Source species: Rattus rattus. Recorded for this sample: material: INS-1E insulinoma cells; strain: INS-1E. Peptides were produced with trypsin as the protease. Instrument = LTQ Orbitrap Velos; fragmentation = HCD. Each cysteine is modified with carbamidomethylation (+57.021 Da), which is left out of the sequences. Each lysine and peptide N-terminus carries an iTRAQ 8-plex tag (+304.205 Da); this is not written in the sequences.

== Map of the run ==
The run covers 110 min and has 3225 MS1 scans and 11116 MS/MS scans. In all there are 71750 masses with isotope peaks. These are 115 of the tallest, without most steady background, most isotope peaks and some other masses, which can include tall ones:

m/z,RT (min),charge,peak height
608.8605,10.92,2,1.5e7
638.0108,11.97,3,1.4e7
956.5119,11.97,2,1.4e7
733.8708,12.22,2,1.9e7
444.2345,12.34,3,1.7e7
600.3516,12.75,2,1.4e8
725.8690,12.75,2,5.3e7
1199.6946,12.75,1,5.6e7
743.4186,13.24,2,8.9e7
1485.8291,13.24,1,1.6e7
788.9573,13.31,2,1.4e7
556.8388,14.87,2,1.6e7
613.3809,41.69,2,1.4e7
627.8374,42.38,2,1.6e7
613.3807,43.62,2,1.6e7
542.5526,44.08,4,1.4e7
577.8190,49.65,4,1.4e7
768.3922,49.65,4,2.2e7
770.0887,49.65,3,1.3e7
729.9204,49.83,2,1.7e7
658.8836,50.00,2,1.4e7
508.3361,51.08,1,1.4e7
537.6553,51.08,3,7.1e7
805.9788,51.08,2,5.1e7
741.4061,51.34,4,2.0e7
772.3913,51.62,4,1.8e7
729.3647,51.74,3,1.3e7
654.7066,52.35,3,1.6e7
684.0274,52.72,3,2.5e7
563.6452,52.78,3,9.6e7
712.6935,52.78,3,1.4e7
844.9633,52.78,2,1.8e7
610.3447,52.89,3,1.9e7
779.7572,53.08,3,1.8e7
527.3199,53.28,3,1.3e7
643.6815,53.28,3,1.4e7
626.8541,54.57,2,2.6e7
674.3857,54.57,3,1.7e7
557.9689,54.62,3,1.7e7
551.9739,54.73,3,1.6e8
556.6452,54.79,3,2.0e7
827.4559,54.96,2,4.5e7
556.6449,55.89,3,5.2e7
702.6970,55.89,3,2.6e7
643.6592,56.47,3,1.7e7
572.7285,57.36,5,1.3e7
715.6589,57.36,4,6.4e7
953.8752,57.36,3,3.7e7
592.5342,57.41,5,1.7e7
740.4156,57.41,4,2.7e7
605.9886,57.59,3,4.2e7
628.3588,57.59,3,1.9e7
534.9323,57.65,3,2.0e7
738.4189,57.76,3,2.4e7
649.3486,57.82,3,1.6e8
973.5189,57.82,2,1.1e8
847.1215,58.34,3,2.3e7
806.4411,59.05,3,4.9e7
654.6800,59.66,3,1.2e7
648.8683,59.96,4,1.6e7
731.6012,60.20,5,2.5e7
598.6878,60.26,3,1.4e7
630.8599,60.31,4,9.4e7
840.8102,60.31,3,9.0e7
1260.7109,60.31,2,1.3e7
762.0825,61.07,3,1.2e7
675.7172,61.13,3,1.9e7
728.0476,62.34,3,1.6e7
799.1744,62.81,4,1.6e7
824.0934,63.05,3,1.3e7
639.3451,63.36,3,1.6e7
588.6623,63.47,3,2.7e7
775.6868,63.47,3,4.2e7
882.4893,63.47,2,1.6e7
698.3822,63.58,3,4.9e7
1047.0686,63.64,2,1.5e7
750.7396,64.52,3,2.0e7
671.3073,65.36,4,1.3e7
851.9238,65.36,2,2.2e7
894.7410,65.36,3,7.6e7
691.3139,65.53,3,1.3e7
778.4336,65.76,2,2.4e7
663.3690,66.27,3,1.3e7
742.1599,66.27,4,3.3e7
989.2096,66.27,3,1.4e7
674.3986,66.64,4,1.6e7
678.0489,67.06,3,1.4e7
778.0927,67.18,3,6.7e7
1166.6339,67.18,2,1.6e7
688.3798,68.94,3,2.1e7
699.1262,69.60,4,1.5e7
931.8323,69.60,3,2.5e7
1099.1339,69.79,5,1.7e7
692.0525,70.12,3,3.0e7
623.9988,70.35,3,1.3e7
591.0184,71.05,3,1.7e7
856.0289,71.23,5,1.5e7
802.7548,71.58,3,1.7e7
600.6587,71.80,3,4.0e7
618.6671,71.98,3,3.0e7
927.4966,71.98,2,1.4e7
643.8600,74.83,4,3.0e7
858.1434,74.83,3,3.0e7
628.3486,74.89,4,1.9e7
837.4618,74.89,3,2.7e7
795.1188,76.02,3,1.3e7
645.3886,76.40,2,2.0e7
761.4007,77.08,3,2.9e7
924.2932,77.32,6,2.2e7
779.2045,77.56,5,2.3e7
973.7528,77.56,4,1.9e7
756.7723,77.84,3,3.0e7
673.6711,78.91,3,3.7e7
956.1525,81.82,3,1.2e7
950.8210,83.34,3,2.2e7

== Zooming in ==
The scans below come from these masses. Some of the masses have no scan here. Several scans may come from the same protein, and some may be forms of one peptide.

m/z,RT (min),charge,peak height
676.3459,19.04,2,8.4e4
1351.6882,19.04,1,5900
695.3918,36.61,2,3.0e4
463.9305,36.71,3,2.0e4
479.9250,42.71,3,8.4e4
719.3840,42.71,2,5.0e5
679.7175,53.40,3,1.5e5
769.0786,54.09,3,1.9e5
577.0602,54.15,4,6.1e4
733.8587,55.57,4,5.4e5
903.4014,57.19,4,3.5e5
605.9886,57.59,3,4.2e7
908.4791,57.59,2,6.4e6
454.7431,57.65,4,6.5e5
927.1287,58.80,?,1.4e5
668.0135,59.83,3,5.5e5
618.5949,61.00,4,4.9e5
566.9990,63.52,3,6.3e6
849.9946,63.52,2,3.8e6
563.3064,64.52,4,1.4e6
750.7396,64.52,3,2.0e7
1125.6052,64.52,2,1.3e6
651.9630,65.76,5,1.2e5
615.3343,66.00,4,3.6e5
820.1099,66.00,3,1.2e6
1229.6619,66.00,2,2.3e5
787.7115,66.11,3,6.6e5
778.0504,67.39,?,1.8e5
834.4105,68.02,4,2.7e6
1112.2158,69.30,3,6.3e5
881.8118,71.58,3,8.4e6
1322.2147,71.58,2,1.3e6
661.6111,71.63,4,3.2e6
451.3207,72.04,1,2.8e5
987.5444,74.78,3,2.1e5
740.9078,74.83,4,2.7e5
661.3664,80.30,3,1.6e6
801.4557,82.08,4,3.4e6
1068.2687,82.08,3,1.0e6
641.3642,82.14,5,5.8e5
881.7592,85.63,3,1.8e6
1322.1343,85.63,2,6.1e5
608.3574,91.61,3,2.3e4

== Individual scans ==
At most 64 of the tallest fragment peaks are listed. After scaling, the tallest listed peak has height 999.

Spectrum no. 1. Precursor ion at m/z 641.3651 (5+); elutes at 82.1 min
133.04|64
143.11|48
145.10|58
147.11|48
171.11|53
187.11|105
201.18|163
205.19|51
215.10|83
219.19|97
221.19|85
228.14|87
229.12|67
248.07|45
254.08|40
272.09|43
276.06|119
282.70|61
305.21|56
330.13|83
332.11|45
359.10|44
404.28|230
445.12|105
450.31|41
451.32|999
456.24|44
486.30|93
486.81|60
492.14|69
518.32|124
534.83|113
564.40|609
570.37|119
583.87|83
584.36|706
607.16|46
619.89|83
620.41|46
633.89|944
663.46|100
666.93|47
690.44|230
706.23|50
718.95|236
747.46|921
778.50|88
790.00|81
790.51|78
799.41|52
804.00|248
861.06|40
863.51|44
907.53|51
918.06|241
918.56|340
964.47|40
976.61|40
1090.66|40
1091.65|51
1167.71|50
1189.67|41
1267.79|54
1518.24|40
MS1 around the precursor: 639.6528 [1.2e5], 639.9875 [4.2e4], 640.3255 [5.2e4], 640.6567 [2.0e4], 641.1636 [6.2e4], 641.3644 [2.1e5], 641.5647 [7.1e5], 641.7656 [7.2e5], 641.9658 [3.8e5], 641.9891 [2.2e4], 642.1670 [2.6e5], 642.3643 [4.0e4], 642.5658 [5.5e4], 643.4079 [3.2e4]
Peak identities:
mz,ion
451.32,y(1)
633.89,b(9) 2+
747.46,b(12) 2+
584.36,b(8) 2+
564.40,y(2)
918.56,b(15) 2+ isotope
804.00,b(13) 2+
918.06,b(15) 2+
718.95,b(11) 2+
404.28,b(1)
690.44,b(10) 2+
518.32,b(2)
276.06,internal DC
534.83,b(7) 2+
187.11,internal DV-CO
663.46,y(3)
486.30,b(6) 2+
778.50,y(4)
228.14,internal IGG
215.10,internal DV
330.13,internal DVD
492.14,internal DCSE
229.12,internal LD
133.04,Imm-C(cam)
282.70,y(2) 2+
486.81,b(6) 2+ isotope
305.21,tag ion
171.11,internal IG
907.53,y(5)
1167.71,b(8)
143.11,internal IG-CO
332.11,internal SED
248.07,internal CS
Assignment: VNPSRLPVVIGGLLDVDCSEDVIK
Certainty: very high
Next best: -

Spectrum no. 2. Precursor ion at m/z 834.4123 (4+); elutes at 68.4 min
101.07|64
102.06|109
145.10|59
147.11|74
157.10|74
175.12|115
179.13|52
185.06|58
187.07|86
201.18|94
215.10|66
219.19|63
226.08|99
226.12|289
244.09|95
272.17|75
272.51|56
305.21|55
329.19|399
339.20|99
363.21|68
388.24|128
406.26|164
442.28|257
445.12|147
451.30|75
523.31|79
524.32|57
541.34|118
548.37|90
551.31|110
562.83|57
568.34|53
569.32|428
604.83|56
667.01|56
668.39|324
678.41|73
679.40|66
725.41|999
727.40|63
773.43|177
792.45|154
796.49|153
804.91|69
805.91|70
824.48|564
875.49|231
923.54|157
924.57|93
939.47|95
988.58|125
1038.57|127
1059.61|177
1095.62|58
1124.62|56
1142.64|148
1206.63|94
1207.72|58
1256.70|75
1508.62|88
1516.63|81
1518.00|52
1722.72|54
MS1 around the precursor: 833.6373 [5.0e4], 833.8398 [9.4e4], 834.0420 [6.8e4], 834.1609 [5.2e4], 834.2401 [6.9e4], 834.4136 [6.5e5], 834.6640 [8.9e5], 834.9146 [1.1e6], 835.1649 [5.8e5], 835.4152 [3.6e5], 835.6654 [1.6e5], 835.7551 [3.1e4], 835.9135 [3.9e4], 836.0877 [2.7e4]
Peak identities:
mz,ion
725.41,b(4)
824.48,b(5)
569.32,b(2)
329.19,y(3)
668.39,b(3)
226.12,internal PQ
442.28,y(4)
875.49,y(8)-CH4SO
1059.61,y(10)-CH4SO
406.26,b(1)
923.54,b(6)
792.45,y(7)
796.49,a(5)
1038.57,b(7)
541.34,y(5)
175.12,y(1)
551.31,b(2)-H2O
102.06,Imm-E
226.08,internal EN-H2O
339.20,internal PQL
939.47,y(8)
244.09,internal EN
1206.63,b(9)-H2O
187.07,internal GE
272.17,y(2)
157.10,internal VG
678.41,y(6)
804.91,y(14) 2+
215.10,internal VD
101.07,Imm-Q
1095.62,b(8)
524.32,y(5)-NH3
305.21,tag ion
Assignment: TYVGVVDGENEGDSPQLM[Oxidation]AIM[Oxidation]NHVLGPR
Certainty: very high
Next best: -

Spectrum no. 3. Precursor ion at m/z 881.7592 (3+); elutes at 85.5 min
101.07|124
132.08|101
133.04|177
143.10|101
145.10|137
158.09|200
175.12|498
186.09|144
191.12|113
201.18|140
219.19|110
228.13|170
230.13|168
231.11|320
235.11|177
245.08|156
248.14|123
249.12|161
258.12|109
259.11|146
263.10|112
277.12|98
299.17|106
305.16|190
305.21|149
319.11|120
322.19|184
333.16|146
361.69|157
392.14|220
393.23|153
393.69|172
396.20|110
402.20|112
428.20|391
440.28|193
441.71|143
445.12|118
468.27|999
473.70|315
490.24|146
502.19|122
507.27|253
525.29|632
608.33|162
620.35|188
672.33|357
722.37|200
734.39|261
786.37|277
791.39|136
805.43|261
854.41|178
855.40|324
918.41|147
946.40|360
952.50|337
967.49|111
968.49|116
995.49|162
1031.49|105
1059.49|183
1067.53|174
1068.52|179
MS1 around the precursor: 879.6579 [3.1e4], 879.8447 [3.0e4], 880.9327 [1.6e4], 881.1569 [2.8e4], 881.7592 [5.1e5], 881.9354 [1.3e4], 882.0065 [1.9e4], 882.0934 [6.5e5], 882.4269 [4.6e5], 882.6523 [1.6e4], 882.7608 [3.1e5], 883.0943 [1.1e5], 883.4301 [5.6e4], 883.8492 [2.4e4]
Peak identities:
mz,ion
468.27,b(1)
525.29,b(2)
175.12,y(1)
946.40,b(5)
672.33,b(3)
952.50,y(8)
786.37,b(4)
734.39,y(6)
805.43,y(7)
507.27,y(4)
392.14,internal FED
158.09,y(1)-NH3
722.37,b(4)-CH4SO
440.28,a(1)
305.16,y(2)-NH3
620.35,y(5)
322.19,y(2)
1059.49,b(6)
1068.52,y(9) isotope
235.11,internal DF-CO
133.04,Imm-C(cam)
1067.53,y(9)
228.13,internal NL
608.33,b(3)-CH4SO
995.49,b(6)-CH4SO
249.12,internal FE-CO
245.08,internal ED
393.23,y(3)
305.21,tag ion
918.41,a(5)
259.11,internal FE-H2O
333.16,internal FAN
490.24,y(4)-NH3
186.09,internal AN
101.07,Imm-Q
319.11,internal GM[Oxidation]N
263.10,internal DF
299.17,internal ANL
1031.49,a(6)
277.12,internal FE
Assignment: YGM[Oxidation]NCLIQFEDFANLNAFR
Certainty: very high
Next best: -

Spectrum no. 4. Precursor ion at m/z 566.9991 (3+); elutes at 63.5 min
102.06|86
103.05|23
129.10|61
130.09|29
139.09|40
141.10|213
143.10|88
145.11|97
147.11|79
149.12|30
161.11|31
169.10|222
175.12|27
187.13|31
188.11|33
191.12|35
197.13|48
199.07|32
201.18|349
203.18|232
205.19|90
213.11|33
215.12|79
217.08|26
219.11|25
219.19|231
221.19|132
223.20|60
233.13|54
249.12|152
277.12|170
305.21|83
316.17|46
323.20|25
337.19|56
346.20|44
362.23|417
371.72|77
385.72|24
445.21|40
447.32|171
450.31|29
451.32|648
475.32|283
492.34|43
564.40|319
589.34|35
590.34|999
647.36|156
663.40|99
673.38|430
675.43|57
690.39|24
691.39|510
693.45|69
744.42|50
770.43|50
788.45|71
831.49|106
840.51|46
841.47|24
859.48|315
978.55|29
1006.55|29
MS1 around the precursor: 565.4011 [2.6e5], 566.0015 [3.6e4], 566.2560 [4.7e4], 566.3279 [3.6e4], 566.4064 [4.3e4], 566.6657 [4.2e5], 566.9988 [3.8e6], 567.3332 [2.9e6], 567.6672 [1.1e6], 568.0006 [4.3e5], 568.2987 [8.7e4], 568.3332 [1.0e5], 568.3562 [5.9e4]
Peak identities:
mz,ion
590.34,b(3)
451.32,y(1)
691.39,b(4)
673.38,b(4)-H2O
362.23,b(1)
564.40,y(2)
859.48,b(6)
475.32,b(2)
169.10,internal PA
141.10,internal PA-CO
447.32,a(2)
277.12,internal FE
249.12,internal FE-CO
831.49,a(6)
663.40,a(4)
102.06,Imm-E
305.21,tag ion
788.45,b(5)
693.45,y(3)
675.43,y(3)-H2O
770.43,b(5)-H2O
316.17,internal PAF
840.51,y(4)
445.21,internal PAFE
191.12,internal AF-CO
199.07,internal DT-H2O
1006.55,b(7)
978.55,a(7)
217.08,internal DT
219.11,internal AF
841.47,b(6)-H2O
Assignment: GLDTPAFELK
Certainty: very high
Next best: -

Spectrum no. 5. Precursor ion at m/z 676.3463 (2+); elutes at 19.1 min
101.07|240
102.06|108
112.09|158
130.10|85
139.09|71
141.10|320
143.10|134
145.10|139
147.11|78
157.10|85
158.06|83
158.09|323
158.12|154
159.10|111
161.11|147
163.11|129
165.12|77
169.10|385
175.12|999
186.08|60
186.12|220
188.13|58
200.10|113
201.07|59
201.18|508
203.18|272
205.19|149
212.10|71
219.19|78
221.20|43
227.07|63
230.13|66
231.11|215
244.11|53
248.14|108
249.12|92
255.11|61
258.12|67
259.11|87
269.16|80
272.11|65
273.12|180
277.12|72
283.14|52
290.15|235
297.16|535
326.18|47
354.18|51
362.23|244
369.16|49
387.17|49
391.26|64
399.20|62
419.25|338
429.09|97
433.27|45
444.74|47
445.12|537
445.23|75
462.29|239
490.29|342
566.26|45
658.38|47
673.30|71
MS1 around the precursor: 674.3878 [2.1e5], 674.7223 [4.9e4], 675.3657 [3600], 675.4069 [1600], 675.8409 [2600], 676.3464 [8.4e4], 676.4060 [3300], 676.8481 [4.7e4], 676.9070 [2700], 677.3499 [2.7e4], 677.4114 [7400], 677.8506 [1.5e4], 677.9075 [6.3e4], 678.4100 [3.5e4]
Peak identities:
mz,ion
175.12,y(1)
297.16,internal PAQ
490.29,b(3)
419.25,b(2)
158.09,y(1)-NH3
362.23,b(1)
101.07,Imm-Q
462.29,a(3)
290.15,y(2)
273.12,y(2)-NH3
112.09,Imm-R-NH3
102.06,Imm-E
391.26,a(2)
658.38,b(5)
566.26,y(4)
Assignment: GGAPAQFEDR
Certainty: very high
Next best: -

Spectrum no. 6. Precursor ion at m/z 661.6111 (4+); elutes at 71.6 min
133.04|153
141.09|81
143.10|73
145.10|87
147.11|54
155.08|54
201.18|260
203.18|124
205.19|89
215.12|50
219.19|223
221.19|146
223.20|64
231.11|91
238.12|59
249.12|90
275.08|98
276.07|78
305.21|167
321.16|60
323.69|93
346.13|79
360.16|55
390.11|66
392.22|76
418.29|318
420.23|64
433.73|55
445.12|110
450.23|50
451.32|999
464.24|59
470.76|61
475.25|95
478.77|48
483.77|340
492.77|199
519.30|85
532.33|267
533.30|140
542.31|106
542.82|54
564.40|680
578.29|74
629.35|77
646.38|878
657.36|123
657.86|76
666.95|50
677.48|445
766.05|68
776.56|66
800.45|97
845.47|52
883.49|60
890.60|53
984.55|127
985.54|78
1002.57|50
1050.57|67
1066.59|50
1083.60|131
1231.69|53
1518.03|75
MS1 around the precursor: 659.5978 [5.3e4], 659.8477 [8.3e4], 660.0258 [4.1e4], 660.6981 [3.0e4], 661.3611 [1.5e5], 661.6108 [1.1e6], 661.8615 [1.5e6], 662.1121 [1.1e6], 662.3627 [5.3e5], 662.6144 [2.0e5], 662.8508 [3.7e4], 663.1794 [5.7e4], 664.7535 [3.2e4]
Peak identities:
mz,ion
451.32,y(1)
646.38,b(3)
564.40,y(2)
677.48,y(3)
418.29,b(1)
532.33,b(2)
305.21,tag ion
133.04,Imm-C(cam)
1083.60,b(8)-H2O
984.55,b(7)-H2O
657.36,precursor-NH3 4+
275.08,internal CN
800.45,b(5)
231.11,internal FT-H2O
249.12,internal FT
346.13,internal TED
985.54,b(7)-H2O isotope
276.07,internal DC
629.35,b(3)-NH3
390.11,internal DCN
776.56,y(4)
883.49,b(6)-H2O
155.08,internal PG
890.60,y(5)
Assignment: LNNPGTTVFTEDCNVLLK
Certainty: very high
Next best: -

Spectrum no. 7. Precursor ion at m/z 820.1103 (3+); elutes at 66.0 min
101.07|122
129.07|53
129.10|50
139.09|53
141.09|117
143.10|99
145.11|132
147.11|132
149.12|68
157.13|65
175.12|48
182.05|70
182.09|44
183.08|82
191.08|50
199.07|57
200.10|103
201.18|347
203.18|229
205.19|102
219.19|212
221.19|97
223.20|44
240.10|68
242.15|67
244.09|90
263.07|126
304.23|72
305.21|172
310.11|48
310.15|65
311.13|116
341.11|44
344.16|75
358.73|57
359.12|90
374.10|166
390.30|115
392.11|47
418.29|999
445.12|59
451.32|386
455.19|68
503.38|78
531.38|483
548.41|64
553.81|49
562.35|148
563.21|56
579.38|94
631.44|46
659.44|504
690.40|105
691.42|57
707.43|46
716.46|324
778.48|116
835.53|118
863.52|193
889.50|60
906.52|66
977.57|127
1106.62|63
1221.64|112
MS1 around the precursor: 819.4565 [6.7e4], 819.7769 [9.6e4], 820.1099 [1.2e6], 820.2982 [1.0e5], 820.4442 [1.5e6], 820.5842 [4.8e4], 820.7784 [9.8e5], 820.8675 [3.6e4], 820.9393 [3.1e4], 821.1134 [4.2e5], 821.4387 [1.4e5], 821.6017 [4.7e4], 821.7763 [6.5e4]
Peak identities:
mz,ion
418.29,b(1)
659.44,b(3)
531.38,b(2)
451.32,y(1)
716.46,b(4)
863.52,b(5)
305.21,tag ion
374.10,internal EDM[Oxidation]-H2O
562.35,y(2)-NH3
977.57,b(6)
263.07,internal DM[Oxidation]
101.07,Imm-Q
835.53,a(5)
778.48,y(4)
390.30,a(1)
1221.64,b(8)
690.40,y(3)-NH3
200.10,internal QA
579.38,y(2)
359.12,internal NED
244.09,internal NE
503.38,a(2)
242.15,internal LQ
906.52,y(5)
1106.62,b(7)
889.50,y(5)-NH3
691.42,y(3)-NH3 isotope
392.11,internal EDM[Oxidation]
631.44,a(3)
707.43,y(3)
341.11,internal NED-H2O
Assignment: LLQGFNEDM[Oxidation]AIQAQQK
Certainty: very high
Next best: -

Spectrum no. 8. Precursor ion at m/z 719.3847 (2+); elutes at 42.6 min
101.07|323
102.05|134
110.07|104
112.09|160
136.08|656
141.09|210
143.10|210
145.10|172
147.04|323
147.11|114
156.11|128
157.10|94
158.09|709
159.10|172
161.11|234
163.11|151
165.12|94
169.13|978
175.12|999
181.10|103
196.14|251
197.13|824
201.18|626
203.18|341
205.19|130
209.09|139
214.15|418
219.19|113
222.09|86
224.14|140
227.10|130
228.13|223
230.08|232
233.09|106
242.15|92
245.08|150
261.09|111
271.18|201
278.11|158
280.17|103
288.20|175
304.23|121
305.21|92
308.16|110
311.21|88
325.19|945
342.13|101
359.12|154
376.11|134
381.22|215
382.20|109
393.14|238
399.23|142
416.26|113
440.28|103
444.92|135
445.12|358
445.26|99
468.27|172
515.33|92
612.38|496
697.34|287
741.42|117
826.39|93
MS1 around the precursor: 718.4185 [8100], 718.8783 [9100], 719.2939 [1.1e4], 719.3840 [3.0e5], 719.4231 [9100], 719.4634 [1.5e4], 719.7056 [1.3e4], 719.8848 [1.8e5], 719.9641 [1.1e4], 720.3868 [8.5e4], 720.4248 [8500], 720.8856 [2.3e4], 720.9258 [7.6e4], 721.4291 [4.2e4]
Peak identities:
mz,ion
175.12,y(1)
325.19,internal PVQ
158.09,y(1)-NH3
136.08,Imm-Y
612.38,y(5)
101.07,Imm-Q
697.34,b(3)
271.18,y(2)-NH3
288.20,y(2)
468.27,b(1)
112.09,Imm-R-NH3
359.12,internal NDE
399.23,y(3)-NH3
102.05,Imm-E
741.42,y(6)
416.26,y(3)
440.28,a(1)
342.13,internal DEP
826.39,b(4)
305.21,tag ion
515.33,y(4)
Assignment: YNDEPVQIR
Certainty: very high
Next best: -

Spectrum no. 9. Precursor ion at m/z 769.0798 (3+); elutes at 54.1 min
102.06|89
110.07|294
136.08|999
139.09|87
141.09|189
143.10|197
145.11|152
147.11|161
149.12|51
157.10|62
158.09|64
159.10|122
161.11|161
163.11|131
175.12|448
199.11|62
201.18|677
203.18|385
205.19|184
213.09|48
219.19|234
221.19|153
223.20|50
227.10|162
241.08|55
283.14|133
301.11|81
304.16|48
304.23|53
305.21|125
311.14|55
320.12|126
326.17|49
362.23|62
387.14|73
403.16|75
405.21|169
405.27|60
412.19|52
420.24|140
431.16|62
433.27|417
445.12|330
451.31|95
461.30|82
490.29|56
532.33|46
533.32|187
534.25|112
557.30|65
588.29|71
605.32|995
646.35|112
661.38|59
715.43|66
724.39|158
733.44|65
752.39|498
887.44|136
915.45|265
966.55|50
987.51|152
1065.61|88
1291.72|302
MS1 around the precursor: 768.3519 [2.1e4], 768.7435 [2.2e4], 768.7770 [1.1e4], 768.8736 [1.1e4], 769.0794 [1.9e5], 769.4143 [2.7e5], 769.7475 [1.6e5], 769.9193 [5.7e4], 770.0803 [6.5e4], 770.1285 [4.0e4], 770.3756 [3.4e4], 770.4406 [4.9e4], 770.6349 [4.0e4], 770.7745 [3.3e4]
Peak identities:
mz,ion
136.08,Imm-Y
605.32,b(3)
752.39,b(4)
175.12,y(1)
433.27,b(1)
1291.72,y(8)
915.45,b(5)
533.32,y(6) 2+
405.21,y(3)
227.10,internal PE
724.39,a(4)
887.44,a(5)
283.14,internal FY-CO
320.12,internal GDF
305.21,tag ion
534.25,y(4)
646.35,y(8) 2+
102.06,Imm-E
1065.61,y(6)
588.29,b(3)-NH3
158.09,y(1)-NH3
199.11,internal PE-CO
405.27,a(1)
490.29,b(2)
311.14,internal FY
966.55,y(5)
326.17,internal VPE
304.16,y(2)
Assignment: QGDFYVPEVKETER
Certainty: very high
Next best: -

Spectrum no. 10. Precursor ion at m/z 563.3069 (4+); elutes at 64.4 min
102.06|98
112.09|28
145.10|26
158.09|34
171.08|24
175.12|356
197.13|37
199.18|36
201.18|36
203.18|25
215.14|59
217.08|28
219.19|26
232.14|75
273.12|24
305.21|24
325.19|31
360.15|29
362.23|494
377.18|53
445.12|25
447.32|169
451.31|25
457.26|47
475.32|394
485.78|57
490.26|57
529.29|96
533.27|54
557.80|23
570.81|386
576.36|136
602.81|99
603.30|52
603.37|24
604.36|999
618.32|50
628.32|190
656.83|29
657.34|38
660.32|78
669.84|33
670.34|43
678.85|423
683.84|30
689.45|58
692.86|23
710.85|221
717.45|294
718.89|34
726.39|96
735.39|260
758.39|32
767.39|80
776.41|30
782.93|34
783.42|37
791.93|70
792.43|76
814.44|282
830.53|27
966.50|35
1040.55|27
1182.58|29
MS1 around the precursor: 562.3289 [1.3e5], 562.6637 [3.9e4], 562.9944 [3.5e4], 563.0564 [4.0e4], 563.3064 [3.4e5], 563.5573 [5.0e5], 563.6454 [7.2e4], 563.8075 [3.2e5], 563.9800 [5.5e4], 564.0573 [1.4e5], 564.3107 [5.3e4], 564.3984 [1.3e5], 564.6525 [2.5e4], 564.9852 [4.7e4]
Peak identities:
mz,ion
604.36,b(3)
362.23,b(1)
678.85,y(12)-CH4SO 2+
475.32,b(2)
570.81,y(10)-CH4SO 2+
175.12,y(1)
717.45,b(4)
814.44,y(7)
710.85,y(12) 2+
628.32,y(11)-CH4SO 2+
447.32,a(2)
576.36,a(3)
602.81,y(10) 2+
102.06,Imm-E
529.29,y(9) 2+
660.32,y(11) 2+
215.14,internal LT
689.45,a(4)
485.78,y(8) 2+
490.26,y(4)
377.18,y(3)
618.32,y(5)
457.26,internal EILT
197.13,internal PV
158.09,y(1)-NH3
718.89,b(10) 2+
325.19,internal PVQ
360.15,y(3)-NH3
112.09,Imm-R-NH3
217.08,internal TD
830.53,b(5)
1040.55,y(9)-NH3
305.21,tag ion
273.12,y(2)-NH3
Assignment: GLEILTDM[Oxidation]SRPVQLSDR
Certainty: very high
Next best: -

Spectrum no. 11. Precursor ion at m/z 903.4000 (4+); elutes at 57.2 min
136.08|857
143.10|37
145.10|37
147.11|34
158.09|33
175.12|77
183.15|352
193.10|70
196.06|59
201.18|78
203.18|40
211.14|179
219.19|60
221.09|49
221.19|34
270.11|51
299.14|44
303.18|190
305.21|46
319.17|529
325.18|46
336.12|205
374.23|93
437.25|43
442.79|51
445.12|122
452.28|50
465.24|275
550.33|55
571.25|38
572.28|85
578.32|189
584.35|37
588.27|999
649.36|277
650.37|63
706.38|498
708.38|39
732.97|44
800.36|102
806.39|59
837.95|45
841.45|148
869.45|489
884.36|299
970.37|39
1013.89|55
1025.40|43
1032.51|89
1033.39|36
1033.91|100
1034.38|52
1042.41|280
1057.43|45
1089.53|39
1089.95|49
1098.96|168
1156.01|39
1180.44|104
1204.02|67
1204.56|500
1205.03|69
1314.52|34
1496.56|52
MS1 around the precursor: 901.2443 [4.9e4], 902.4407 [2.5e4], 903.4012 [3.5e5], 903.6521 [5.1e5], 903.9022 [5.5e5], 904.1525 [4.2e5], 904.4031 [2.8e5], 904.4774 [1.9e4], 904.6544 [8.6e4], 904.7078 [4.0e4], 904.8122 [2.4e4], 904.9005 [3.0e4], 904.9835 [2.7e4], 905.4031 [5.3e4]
Peak identities:
mz,ion
588.27,y(6)
136.08,Imm-Y
319.17,y(3)
1204.56,b(8)
706.38,b(4)
869.45,b(5)
183.15,internal PI-CO
884.36,y(15) 2+
1042.41,y(19) 2+
649.36,b(3)
465.24,b(1)
336.12,internal YGD
578.32,b(2)
211.14,internal PI
1098.96,y(20) 2+
841.45,a(5)
800.36,y(8)
1033.91,y(19)-NH3 2+
1032.51,b(6)
175.12,y(1)
193.10,internal GY-CO
1204.02,y(22) 2+
650.37,b(3) isotope
550.33,a(2)
1013.89,y(18) 2+
270.11,internal GDP
221.09,internal GY
1089.95,y(20)-H2O 2+
305.21,tag ion
1057.43,y(10)
732.97,y(20) 3+
437.25,a(1)
1089.53,b(7)
970.37,y(17) 2+
571.25,y(6)-NH3
1033.39,y(19)-H2O 2+
1314.52,y(12)
158.09,y(1)-NH3
Assignment: CLAGYYGDPIIGSGDHCRPCPCPDGPDSGR
Certainty: very high
Next best: -

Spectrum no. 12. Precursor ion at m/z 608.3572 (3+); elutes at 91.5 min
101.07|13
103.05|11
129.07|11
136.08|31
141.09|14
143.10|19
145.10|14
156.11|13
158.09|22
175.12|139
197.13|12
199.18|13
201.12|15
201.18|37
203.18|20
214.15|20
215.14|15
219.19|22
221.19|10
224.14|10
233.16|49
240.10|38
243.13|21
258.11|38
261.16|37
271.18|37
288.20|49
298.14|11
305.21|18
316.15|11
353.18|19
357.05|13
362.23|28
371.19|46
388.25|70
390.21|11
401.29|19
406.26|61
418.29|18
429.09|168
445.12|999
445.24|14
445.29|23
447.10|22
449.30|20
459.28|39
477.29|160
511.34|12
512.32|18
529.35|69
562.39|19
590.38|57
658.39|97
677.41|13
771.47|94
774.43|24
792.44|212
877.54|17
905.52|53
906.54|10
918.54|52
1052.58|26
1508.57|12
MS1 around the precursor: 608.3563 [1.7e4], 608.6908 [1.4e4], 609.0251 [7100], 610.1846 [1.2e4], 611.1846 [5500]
Peak identities:
mz,ion
792.44,b(5)
477.29,b(2)
175.12,y(1)
658.39,y(5)
771.47,y(6)
529.35,y(4)
406.26,b(1)
590.38,b(3)
905.52,b(6)
918.54,y(7)
288.20,y(2)
371.19,internal LEQ
459.28,b(2)-H2O
271.18,y(2)-NH3
1052.58,b(7)
774.43,b(5)-H2O
158.09,y(1)-NH3
449.30,a(2)
562.39,a(3)
353.18,internal LEQ-H2O
401.29,y(3)
305.21,tag ion
512.32,y(4)-NH3
877.54,a(6)
101.07,Imm-Q
677.41,b(4)
511.34,y(4)-H2O
316.15,internal LSD
298.14,internal LSD-H2O
390.21,internal FLE
906.54,b(6) isotope
Assignment: TALSDLFLEQLLR
Certainty: very high
Next best: -

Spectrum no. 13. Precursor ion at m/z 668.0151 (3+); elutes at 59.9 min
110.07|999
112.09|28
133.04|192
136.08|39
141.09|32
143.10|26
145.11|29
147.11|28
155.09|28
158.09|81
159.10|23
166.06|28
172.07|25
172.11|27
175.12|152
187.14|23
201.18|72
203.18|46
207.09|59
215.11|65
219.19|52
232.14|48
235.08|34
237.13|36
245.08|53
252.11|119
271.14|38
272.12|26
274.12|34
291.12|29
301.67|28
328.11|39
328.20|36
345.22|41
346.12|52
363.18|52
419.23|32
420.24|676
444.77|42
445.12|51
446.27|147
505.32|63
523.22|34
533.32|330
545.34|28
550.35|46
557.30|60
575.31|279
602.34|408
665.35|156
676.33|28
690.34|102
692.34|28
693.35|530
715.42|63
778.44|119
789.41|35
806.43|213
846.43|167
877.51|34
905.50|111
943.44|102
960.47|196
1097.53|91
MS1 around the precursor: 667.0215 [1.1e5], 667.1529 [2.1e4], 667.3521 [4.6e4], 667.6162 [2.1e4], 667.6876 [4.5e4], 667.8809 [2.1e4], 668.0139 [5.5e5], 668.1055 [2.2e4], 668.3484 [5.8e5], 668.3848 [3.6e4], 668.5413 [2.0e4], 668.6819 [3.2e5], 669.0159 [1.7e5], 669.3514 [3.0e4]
Peak identities:
mz,ion
110.07,Imm-H
420.24,b(1)
693.35,b(3)
533.32,b(2)
575.31,y(5)
806.43,b(4)
960.47,y(9)
133.04,Imm-C(cam)
846.43,y(8)
665.35,a(3)
175.12,y(1)
446.27,y(4)
252.11,internal HN
778.44,a(4)
905.50,b(5)
690.34,y(6)
943.44,y(9)-NH3
1097.53,y(10)
158.09,y(1)-NH3
215.11,y(2)-NH3
505.32,a(2)
557.30,y(5)-H2O
245.08,internal DE
346.12,internal DET
232.14,y(2)
345.22,y(3)
328.11,internal DET-H2O
271.14,internal NGV
328.20,y(3)-NH3
237.13,internal VH
789.41,y(7)
877.51,a(5)
274.12,internal LC
112.09,Imm-R-NH3
272.12,internal GVD
172.07,internal NG
Assignment: DLCLVHNGVDETLGR
Certainty: very high
Next best: -

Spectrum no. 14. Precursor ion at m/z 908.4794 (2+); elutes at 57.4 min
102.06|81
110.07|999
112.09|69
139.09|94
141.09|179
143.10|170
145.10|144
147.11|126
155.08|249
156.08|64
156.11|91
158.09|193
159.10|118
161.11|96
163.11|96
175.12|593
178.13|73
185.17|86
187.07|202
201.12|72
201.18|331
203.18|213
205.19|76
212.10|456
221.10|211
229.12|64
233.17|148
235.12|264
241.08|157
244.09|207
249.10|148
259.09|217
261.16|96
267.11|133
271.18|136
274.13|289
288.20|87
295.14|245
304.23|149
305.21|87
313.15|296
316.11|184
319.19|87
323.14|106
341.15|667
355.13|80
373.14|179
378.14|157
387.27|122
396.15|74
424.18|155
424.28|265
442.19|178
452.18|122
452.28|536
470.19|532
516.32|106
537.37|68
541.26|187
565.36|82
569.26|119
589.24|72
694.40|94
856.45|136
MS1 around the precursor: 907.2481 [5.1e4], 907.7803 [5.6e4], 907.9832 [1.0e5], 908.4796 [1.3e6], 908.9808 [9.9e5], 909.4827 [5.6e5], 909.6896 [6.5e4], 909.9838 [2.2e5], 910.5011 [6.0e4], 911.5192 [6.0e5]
Peak identities:
mz,ion
110.07,Imm-H
341.15,internal PGGE
175.12,y(1)
452.28,b(1)
470.19,internal PGGEE
212.10,internal PGG
424.28,a(1)
244.09,internal GGE
158.09,y(1)-NH3
316.11,internal GEE
373.14,internal GGEE
378.14,internal EEH-H2O
271.18,y(2)-NH3
856.45,y(8)
387.27,y(3)
569.26,internal PGGEEV
516.32,y(4)
694.40,b(3)
305.21,tag ion
288.20,y(2)
565.36,b(2)
102.06,Imm-E
396.15,internal EEH
112.09,Imm-R-NH3
537.37,a(2)
Assignment: FLEEHPGGEEVLR
Certainty: very high
Next best: -

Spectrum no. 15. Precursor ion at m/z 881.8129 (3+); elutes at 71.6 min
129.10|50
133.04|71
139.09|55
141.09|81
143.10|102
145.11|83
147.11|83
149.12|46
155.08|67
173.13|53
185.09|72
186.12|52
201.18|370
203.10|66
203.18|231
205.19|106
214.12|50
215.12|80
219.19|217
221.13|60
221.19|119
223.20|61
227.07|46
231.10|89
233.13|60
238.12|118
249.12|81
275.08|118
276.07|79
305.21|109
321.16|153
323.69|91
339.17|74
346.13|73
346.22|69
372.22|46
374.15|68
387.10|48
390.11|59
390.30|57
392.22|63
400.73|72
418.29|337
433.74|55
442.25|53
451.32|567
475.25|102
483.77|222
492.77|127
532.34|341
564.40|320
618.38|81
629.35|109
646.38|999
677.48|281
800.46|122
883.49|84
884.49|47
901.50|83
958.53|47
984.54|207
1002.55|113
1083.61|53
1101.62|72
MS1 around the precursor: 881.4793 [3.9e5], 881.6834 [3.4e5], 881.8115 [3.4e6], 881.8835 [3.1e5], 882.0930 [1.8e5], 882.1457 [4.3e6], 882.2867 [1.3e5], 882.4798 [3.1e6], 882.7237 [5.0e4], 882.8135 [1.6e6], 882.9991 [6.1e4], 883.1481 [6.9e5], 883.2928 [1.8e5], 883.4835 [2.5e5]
The same neutral mass as scan 6, at another charge and at about the same time. Shared peaks include that scan's b(1), b(2), b(3), b(5), y(1), y(2) and y(3).
Peak identities:
mz,ion
646.38,b(3)
451.32,y(1)
532.34,b(2)
418.29,b(1)
564.40,y(2)
677.48,y(3)
984.54,b(7)-H2O
800.46,b(5)
275.08,internal CN
1002.55,b(7)
305.21,tag ion
629.35,b(3)-NH3
231.10,internal TE
883.49,b(6)-H2O
901.50,b(6)
249.12,internal FT
618.38,a(3)
276.07,internal DC
346.13,internal TED
1101.62,b(8)
185.09,internal TT-H2O
133.04,Imm-C(cam)
374.15,internal CNV
155.08,internal PG
203.10,internal TT
221.13,internal FT-CO
390.11,internal DCN
390.30,a(1)
1083.61,b(8)-H2O
186.12,internal NV-CO
214.12,internal NV
884.49,b(6)-H2O isotope
Assignment: LNNPGTTVFTEDCNVLLK
Certainty: very high
Next best: -

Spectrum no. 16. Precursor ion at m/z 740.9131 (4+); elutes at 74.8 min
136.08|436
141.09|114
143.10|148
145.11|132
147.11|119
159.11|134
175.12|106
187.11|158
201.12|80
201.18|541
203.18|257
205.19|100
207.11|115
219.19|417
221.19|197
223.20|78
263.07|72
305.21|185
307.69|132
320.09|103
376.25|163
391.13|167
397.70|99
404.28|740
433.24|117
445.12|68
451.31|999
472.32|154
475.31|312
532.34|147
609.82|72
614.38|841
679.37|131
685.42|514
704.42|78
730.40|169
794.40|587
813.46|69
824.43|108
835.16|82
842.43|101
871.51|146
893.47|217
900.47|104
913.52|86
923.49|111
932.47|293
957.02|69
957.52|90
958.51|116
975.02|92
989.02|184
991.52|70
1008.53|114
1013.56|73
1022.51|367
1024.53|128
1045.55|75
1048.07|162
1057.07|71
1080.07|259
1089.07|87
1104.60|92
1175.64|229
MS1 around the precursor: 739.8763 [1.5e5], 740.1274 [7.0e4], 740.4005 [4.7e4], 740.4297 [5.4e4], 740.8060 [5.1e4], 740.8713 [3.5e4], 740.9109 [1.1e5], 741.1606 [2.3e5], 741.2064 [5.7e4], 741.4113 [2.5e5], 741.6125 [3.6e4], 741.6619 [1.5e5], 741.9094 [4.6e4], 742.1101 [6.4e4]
Peak identities:
mz,ion
451.31,y(1)
614.38,y(2)
404.28,b(1)
794.40,b(5)
685.42,y(3)
136.08,Imm-Y
1022.51,b(7)
475.31,b(2)
932.47,b(14) 2+
1080.07,b(17)-H2O 2+
893.47,b(6)
305.21,tag ion
989.02,b(15) 2+
730.40,b(5)-CH4SO
391.13,internal AGM[Oxidation]D
187.11,internal SV
532.34,b(3)
871.51,y(5)
159.11,internal SV-CO
307.69,y(2) 2+
679.37,b(4)
958.51,b(7)-CH4SO
320.09,internal GM[Oxidation]D
1089.07,b(17) 2+
913.52,y(13) 2+
201.12,internal TV
1045.55,b(16) 2+
263.07,internal M[Oxidation]D
813.46,y(11) 2+
Assignment: VAGM[Oxidation]DVELTVEERNLLSVAYK
Certainty: very high
Next best: -

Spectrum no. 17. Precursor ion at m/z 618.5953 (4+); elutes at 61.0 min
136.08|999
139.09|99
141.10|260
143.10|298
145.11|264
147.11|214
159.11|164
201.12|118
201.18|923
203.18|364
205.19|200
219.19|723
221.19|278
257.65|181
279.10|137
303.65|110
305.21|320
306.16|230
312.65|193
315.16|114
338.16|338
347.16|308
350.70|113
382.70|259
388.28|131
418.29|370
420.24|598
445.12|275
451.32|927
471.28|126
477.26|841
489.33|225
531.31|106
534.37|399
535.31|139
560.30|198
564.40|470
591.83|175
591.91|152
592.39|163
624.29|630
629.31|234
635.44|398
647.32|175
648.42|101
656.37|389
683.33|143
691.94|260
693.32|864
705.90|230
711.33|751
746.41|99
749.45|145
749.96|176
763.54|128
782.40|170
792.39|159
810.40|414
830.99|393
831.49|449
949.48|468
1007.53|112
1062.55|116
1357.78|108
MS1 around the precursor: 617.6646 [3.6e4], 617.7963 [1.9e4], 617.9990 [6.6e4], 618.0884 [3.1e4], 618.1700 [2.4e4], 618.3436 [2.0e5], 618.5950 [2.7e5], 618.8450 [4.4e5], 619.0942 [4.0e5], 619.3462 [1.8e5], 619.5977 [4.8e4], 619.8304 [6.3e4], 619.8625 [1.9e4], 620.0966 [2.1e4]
Peak identities:
mz,ion
136.08,Imm-Y
451.32,y(1)
693.32,b(4)-H2O
477.26,b(2)
711.33,b(4)
624.29,b(3)
420.24,b(1)
564.40,y(2)
831.49,y(9) 2+ isotope
810.40,b(5)
534.37,y(4) 2+
635.44,y(3)
830.99,y(9) 2+
305.21,tag ion
691.94,y(7) 2+
560.30,b(3)-CH4SO
749.96,y(8) 2+ isotope
647.32,b(4)-CH4SO
782.40,a(5)
792.39,b(5)-H2O
749.45,y(8) 2+
683.33,a(4)
279.10,internal YD
201.12,internal SL
648.42,y(6) 2+
Assignment: DGM[Oxidation]SVYDSLDKALK selected as M+1
Certainty: very high
Next best: -

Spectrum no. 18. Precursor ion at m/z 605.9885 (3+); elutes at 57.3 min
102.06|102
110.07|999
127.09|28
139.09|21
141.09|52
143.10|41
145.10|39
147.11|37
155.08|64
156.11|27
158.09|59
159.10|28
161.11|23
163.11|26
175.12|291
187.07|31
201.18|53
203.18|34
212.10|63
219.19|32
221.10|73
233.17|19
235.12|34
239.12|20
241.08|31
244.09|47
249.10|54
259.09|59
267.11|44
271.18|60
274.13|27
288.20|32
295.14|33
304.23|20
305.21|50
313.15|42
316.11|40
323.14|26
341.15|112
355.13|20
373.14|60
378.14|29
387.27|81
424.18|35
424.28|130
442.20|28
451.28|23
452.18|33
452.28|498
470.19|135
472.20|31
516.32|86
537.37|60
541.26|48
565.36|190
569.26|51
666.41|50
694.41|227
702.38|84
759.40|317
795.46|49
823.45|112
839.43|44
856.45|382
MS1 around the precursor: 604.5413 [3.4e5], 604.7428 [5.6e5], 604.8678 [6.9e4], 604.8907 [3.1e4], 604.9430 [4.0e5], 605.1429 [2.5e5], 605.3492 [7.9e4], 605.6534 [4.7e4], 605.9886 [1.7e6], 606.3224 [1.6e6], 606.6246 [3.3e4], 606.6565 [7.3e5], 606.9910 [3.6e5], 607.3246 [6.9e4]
The same neutral mass as scan 14, at another charge and at about the same time. The peaks in common include that scan's b(1), b(2), b(3), y(1), y(2), y(3), y(4) and y(8).
Peak identities:
mz,ion
110.07,Imm-H
452.28,b(1)
856.45,y(8)
759.40,y(7)
175.12,y(1)
694.41,b(3)
565.36,b(2)
470.19,internal PGGEE
424.28,a(1)
823.45,b(4)
341.15,internal PGGE
102.06,Imm-E
516.32,y(4)
702.38,y(6)
387.27,y(3)
155.08,internal PG
212.10,internal PGG
537.37,a(2)
271.18,y(2)-NH3
373.14,internal GGEE
259.09,internal EE
158.09,y(1)-NH3
249.10,internal EH-H2O
569.26,internal PGGEEV
305.21,tag ion
666.41,a(3)
795.46,a(4)
244.09,internal GGE
267.11,internal EH
839.43,y(8)-NH3
316.11,internal GEE
235.12,internal HP
288.20,y(2)
241.08,internal EE-H2O
187.07,internal GE
127.09,internal PG-CO
239.12,internal EH-CO
Assignment: FLEEHPGGEEVLR
Certainty: very high
Next best: -

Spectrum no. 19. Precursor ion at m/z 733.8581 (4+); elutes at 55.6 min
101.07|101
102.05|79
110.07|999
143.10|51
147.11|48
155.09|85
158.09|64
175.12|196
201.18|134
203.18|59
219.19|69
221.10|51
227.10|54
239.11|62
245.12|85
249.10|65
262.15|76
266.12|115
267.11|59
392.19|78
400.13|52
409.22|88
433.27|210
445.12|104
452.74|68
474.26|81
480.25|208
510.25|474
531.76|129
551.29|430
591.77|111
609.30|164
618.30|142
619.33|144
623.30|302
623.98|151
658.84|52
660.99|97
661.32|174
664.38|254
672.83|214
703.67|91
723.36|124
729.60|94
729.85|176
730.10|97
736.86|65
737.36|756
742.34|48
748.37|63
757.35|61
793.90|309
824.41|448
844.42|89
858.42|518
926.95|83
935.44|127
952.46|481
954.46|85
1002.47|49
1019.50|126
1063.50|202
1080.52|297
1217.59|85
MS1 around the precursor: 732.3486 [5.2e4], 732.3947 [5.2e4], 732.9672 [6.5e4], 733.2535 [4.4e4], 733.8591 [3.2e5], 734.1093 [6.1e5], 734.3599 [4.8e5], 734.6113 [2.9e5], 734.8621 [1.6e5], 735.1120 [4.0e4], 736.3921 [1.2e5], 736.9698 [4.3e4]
Peak identities:
mz,ion
110.07,Imm-H
737.36,b(10) 2+
858.42,b(12) 2+
952.46,y(8)
510.25,b(6) 2+
824.41,y(7)
551.29,y(5)
793.90,b(11) 2+
623.30,b(8) 2+
1080.52,y(9)
664.38,y(6)
672.83,b(9) 2+
433.27,b(1)
480.25,y(4)
1063.50,y(9)-NH3
175.12,y(1)
729.85,precursor-NH3 4+ isotope
661.32,b(14) 3+ isotope
609.30,y(10) 2+
619.33,b(3)
618.30,b(13) 3+
531.76,y(9)-H2O 2+
935.44,y(8)-NH3
1019.50,b(6)
266.12,internal HQ
101.07,Imm-Q
660.99,b(14) 3+
730.10,precursor-NH3 4+ 2nd isotope
729.60,precursor-NH3 4+
703.67,b(15) 3+
844.42,y(14) 2+
409.22,y(3)
1217.59,y(10)
245.12,y(2)-NH3
926.95,b(13) 2+
102.05,Imm-E
392.19,y(3)-NH3
262.15,y(2)
452.74,b(5) 2+
249.10,internal EH-H2O
158.09,y(1)-NH3
748.37,b(4)
239.11,internal EH-CO
267.11,internal EH
227.10,internal PE
1002.47,b(6)-NH3
Assignment: QGEERDPEVELEHQQCLAAFSR
Certainty: very high
Next best: -

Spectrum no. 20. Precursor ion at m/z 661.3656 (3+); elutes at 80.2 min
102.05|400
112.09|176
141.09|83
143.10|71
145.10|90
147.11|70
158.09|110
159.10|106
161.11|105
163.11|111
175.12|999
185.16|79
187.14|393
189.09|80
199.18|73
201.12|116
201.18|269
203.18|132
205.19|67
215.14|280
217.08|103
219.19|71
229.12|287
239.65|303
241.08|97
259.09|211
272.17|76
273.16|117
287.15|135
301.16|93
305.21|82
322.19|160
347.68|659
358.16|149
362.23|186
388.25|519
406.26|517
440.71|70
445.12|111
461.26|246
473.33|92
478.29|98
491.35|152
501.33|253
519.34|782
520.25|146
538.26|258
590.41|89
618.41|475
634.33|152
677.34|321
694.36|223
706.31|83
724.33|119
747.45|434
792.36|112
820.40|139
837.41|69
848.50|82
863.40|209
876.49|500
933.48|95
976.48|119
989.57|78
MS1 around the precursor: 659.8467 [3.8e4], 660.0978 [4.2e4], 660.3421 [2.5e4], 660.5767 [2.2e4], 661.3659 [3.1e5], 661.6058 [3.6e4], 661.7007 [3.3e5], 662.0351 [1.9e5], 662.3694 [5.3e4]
Peak identities:
mz,ion
175.12,y(1)
519.34,b(2)
347.68,y(5) 2+
406.26,b(1)
876.49,b(5)
618.41,b(3)
747.45,b(4)
102.05,Imm-E
677.34,y(5)-NH3
239.65,y(3) 2+
229.12,internal VE
501.33,b(2)-H2O
461.26,y(3)-NH3
694.36,y(5)
259.09,internal EE
863.40,y(7)-NH3
112.09,Imm-R-NH3
491.35,a(2)
358.16,internal VEE
520.25,internal SEFR
976.48,y(8)-NH3
201.12,internal VE-CO
792.36,y(6)-NH3
158.09,y(1)-NH3
217.08,internal SE
478.29,y(3)
241.08,internal EE-H2O
590.41,a(3)
848.50,a(5)
305.21,tag ion
189.09,internal SE-CO
989.57,b(6)
440.71,y(7) 2+
Assignment: TIVEELLADSEFRR
Certainty: very high
Next best: -

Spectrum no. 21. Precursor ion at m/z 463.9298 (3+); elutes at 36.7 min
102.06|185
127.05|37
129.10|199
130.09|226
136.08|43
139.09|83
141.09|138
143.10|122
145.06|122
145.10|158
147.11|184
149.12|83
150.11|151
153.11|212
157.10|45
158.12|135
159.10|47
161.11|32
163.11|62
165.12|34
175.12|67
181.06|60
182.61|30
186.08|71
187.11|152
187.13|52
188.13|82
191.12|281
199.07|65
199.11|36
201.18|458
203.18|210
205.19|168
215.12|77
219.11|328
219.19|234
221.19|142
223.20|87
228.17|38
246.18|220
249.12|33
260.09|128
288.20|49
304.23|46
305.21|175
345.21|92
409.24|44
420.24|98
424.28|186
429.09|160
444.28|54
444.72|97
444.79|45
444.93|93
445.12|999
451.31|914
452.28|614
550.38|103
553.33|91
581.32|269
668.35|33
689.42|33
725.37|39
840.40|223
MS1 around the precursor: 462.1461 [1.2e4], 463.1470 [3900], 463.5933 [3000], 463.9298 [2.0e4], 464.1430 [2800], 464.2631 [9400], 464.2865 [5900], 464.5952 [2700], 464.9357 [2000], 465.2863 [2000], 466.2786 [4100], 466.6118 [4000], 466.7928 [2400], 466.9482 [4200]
Peak identities:
mz,ion
451.31,y(1)
452.28,b(1)
581.32,b(2)
840.40,b(5)
424.28,a(1)
102.06,Imm-E
305.21,tag ion
260.09,internal SGD
550.38,y(2)
553.33,a(2)
725.37,b(4)
668.35,b(3)
Assignment: FESGDVK
Certainty: very high
Next best: -

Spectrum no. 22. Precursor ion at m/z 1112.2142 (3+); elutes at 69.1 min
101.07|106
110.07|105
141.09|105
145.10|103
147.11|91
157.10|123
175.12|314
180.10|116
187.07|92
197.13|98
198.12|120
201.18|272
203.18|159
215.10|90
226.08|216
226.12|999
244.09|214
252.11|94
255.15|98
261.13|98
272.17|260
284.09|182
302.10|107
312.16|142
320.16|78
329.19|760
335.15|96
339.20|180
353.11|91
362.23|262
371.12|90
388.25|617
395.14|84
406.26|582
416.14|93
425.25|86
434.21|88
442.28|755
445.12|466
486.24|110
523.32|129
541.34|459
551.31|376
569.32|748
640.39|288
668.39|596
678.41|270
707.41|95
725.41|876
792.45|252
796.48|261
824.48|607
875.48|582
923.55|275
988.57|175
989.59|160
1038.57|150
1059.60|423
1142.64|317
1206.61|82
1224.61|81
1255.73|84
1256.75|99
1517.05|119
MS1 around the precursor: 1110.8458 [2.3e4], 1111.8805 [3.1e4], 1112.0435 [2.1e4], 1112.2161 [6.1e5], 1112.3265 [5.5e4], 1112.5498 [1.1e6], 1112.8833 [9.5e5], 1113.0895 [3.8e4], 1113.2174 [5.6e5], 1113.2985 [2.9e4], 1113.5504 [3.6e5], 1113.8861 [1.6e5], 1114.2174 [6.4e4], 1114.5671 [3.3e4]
The same neutral mass as scan 2, at another charge. Shared peaks include that scan's b(7), y(1), y(2), y(3), y(4), y(5), y(6) and y(7).
Peak identities:
mz,ion
226.12,internal PQ
725.41,b(4)
329.19,y(3)
442.28,y(4)
569.32,b(2)
824.48,b(5)
668.39,b(3)
875.48,y(8)-CH4SO
406.26,b(1)
541.34,y(5)
1059.60,y(10)-CH4SO
551.31,b(2)-H2O
175.12,y(1)
640.39,a(3)
923.55,b(6)
678.41,y(6)
796.48,a(5)
272.17,y(2)
792.45,y(7)
226.08,internal EN-H2O
244.09,internal EN
284.09,internal DGE-H2O
339.20,internal PQL
988.57,y(9)-CH4SO
1038.57,b(7)
312.16,y(3)-NH3
157.10,internal VG
198.12,internal PQ-CO
486.24,internal PQLM[Oxidation]
302.10,internal DGE
101.07,Imm-Q
110.07,Imm-H
261.13,internal LM[Oxidation]
255.15,y(2)-NH3
252.11,internal NH
416.14,internal DGEN
187.07,internal GE
215.10,internal VD
425.25,y(4)-NH3
320.16,internal YVG
Assignment: TYVGVVDGENEGDSPQLM[Oxidation]AIM[Oxidation]NHVLGPR
Certainty: very high
Next best: -

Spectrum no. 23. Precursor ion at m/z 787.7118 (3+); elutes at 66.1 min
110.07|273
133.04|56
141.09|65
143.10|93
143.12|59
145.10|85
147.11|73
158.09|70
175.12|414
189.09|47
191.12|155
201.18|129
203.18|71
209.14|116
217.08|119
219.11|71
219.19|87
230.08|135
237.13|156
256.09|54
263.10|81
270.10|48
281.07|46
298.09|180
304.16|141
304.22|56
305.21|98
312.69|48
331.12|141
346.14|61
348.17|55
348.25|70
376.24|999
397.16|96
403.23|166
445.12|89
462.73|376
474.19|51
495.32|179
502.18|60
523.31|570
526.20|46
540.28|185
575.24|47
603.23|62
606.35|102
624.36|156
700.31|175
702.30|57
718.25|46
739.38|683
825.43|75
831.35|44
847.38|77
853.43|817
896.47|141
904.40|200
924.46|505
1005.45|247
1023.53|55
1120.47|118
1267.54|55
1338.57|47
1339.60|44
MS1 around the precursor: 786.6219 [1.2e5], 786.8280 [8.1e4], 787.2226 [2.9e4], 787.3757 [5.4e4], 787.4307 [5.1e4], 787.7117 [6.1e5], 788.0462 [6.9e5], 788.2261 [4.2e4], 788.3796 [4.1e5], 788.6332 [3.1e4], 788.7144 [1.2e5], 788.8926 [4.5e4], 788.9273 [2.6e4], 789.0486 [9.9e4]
Peak identities:
mz,ion
376.24,b(1)
853.43,b(5)
739.38,b(4)
523.31,b(2)
924.46,b(6)
175.12,y(1)
110.07,Imm-H
1005.45,y(8)
904.40,y(7)
540.28,y(4)
298.09,internal CH
495.32,a(2)
700.31,y(5)
403.23,y(3)
237.13,internal HV
624.36,b(3)
191.12,internal AF-CO
304.16,y(2)
331.12,internal TDN
896.47,a(6)
230.08,internal DN
217.08,internal TD
1120.47,y(9)
209.14,internal HV-CO
606.35,b(3)-H2O
305.21,tag ion
397.16,internal CHV
263.10,internal FD
847.38,y(6)
825.43,a(5)
219.11,internal AF
348.25,a(1)
158.09,y(1)-NH3
502.18,internal GFCH
133.04,Imm-C(cam)
1267.54,y(10)
1023.53,b(7)
270.10,internal CH-CO
1338.57,y(11)
189.09,internal TD-CO
526.20,internal CHVE
Assignment: AFTDNAVAFDTGFCHVER
Certainty: very high
Next best: -

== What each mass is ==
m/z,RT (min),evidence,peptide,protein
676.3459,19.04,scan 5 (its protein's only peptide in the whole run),GGAPAQFEDR,Dido1 (rests on one peptide)
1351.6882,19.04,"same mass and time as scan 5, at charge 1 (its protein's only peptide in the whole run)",GGAPAQFEDR,Dido1 (rests on one peptide)
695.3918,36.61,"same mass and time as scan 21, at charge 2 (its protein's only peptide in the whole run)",FESGDVK,Commd4 (rests on one peptide)
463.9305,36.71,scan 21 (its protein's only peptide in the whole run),FESGDVK,Commd4 (rests on one peptide)
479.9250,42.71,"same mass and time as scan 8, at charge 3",YNDEPVQIR,Vil1
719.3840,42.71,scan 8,YNDEPVQIR,Vil1
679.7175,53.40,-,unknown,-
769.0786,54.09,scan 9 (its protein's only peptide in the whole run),QGDFYVPEVKETER,Tex264 (rests on one peptide)
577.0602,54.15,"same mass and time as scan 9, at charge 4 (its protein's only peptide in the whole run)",QGDFYVPEVKETER,Tex264 (rests on one peptide)
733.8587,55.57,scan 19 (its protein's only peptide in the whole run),QGEERDPEVELEHQQCLAAFSR,Naa35 (rests on one peptide)
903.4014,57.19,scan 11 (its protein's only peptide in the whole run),CLAGYYGDPIIGSGDHCRPCPCPDGPDSGR,Lamb1 (rests on one peptide)
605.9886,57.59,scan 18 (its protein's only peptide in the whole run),FLEEHPGGEEVLR,Cyb5a (rests on one peptide)
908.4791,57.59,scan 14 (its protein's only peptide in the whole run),FLEEHPGGEEVLR,Cyb5a (rests on one peptide)
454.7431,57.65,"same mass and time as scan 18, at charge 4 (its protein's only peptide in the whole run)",FLEEHPGGEEVLR,Cyb5a (rests on one peptide)
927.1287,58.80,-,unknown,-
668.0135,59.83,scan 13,DLCLVHNGVDETLGR,Mpp1
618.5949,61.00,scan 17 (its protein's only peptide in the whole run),DGM[Oxidation]SVYDSLDKALK selected as M+1,Araf (rests on one peptide)
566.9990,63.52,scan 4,GLDTPAFELK,a variant or close relative of Hars1
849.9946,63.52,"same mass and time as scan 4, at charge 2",GLDTPAFELK,a variant or close relative of Hars1
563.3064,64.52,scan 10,GLEILTDM[Oxidation]SRPVQLSDR,Cct4
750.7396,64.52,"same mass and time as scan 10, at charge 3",GLEILTDM[Oxidation]SRPVQLSDR,Cct4
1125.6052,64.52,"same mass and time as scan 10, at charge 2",GLEILTDM[Oxidation]SRPVQLSDR,Cct4
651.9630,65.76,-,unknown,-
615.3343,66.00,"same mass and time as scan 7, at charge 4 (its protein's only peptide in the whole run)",LLQGFNEDM[Oxidation]AIQAQQK,Hat1 (rests on one peptide)
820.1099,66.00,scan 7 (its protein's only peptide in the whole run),LLQGFNEDM[Oxidation]AIQAQQK,Hat1 (rests on one peptide)
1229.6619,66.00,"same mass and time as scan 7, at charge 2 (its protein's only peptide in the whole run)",LLQGFNEDM[Oxidation]AIQAQQK,Hat1 (rests on one peptide)
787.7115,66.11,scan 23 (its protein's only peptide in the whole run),AFTDNAVAFDTGFCHVER,Ercc4 (rests on one peptide)
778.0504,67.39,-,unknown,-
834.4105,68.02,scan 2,TYVGVVDGENEGDSPQLM[Oxidation]AIM[Oxidation]NHVLGPR,Vil1
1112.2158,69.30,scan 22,TYVGVVDGENEGDSPQLM[Oxidation]AIM[Oxidation]NHVLGPR,Vil1
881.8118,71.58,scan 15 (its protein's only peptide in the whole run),LNNPGTTVFTEDCNVLLK,Dnmt1 (rests on one peptide)
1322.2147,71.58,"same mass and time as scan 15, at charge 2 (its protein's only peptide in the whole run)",LNNPGTTVFTEDCNVLLK,Dnmt1 (rests on one peptide)
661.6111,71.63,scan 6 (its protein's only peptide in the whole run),LNNPGTTVFTEDCNVLLK,Dnmt1 (rests on one peptide)
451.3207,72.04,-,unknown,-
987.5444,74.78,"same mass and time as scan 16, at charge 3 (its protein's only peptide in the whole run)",VAGM[Oxidation]DVELTVEERNLLSVAYK,Ywhae (rests on one peptide)
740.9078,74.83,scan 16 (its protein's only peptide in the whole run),VAGM[Oxidation]DVELTVEERNLLSVAYK,Ywhae (rests on one peptide)
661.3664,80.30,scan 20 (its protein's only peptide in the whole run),TIVEELLADSEFRR,Dnttip2 (rests on one peptide)
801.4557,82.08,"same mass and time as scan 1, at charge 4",VNPSRLPVVIGGLLDVDCSEDVIK,Cltc
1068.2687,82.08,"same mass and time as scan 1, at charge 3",VNPSRLPVVIGGLLDVDCSEDVIK,Cltc
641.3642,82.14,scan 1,VNPSRLPVVIGGLLDVDCSEDVIK,Cltc
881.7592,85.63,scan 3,YGM[Oxidation]NCLIQFEDFANLNAFR,Me1
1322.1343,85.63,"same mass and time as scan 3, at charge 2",YGM[Oxidation]NCLIQFEDFANLNAFR,Me1
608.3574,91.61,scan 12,TALSDLFLEQLLR,Mpp1

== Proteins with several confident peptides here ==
- Scans 2, 8 and 22: 2 peptides of Villin-1 (Vil1, A6JVU7, Rattus norvegicus). These scans cover residues 206-233 and 470-478 of its 827 residues.
- Scans 12 and 13: 2 peptides of 55 kDa erythrocyte membrane protein (Mpp1, Q6F6B2, Rattus norvegicus). These scans cover residues 21-33 and 432-446 of its 467 residues.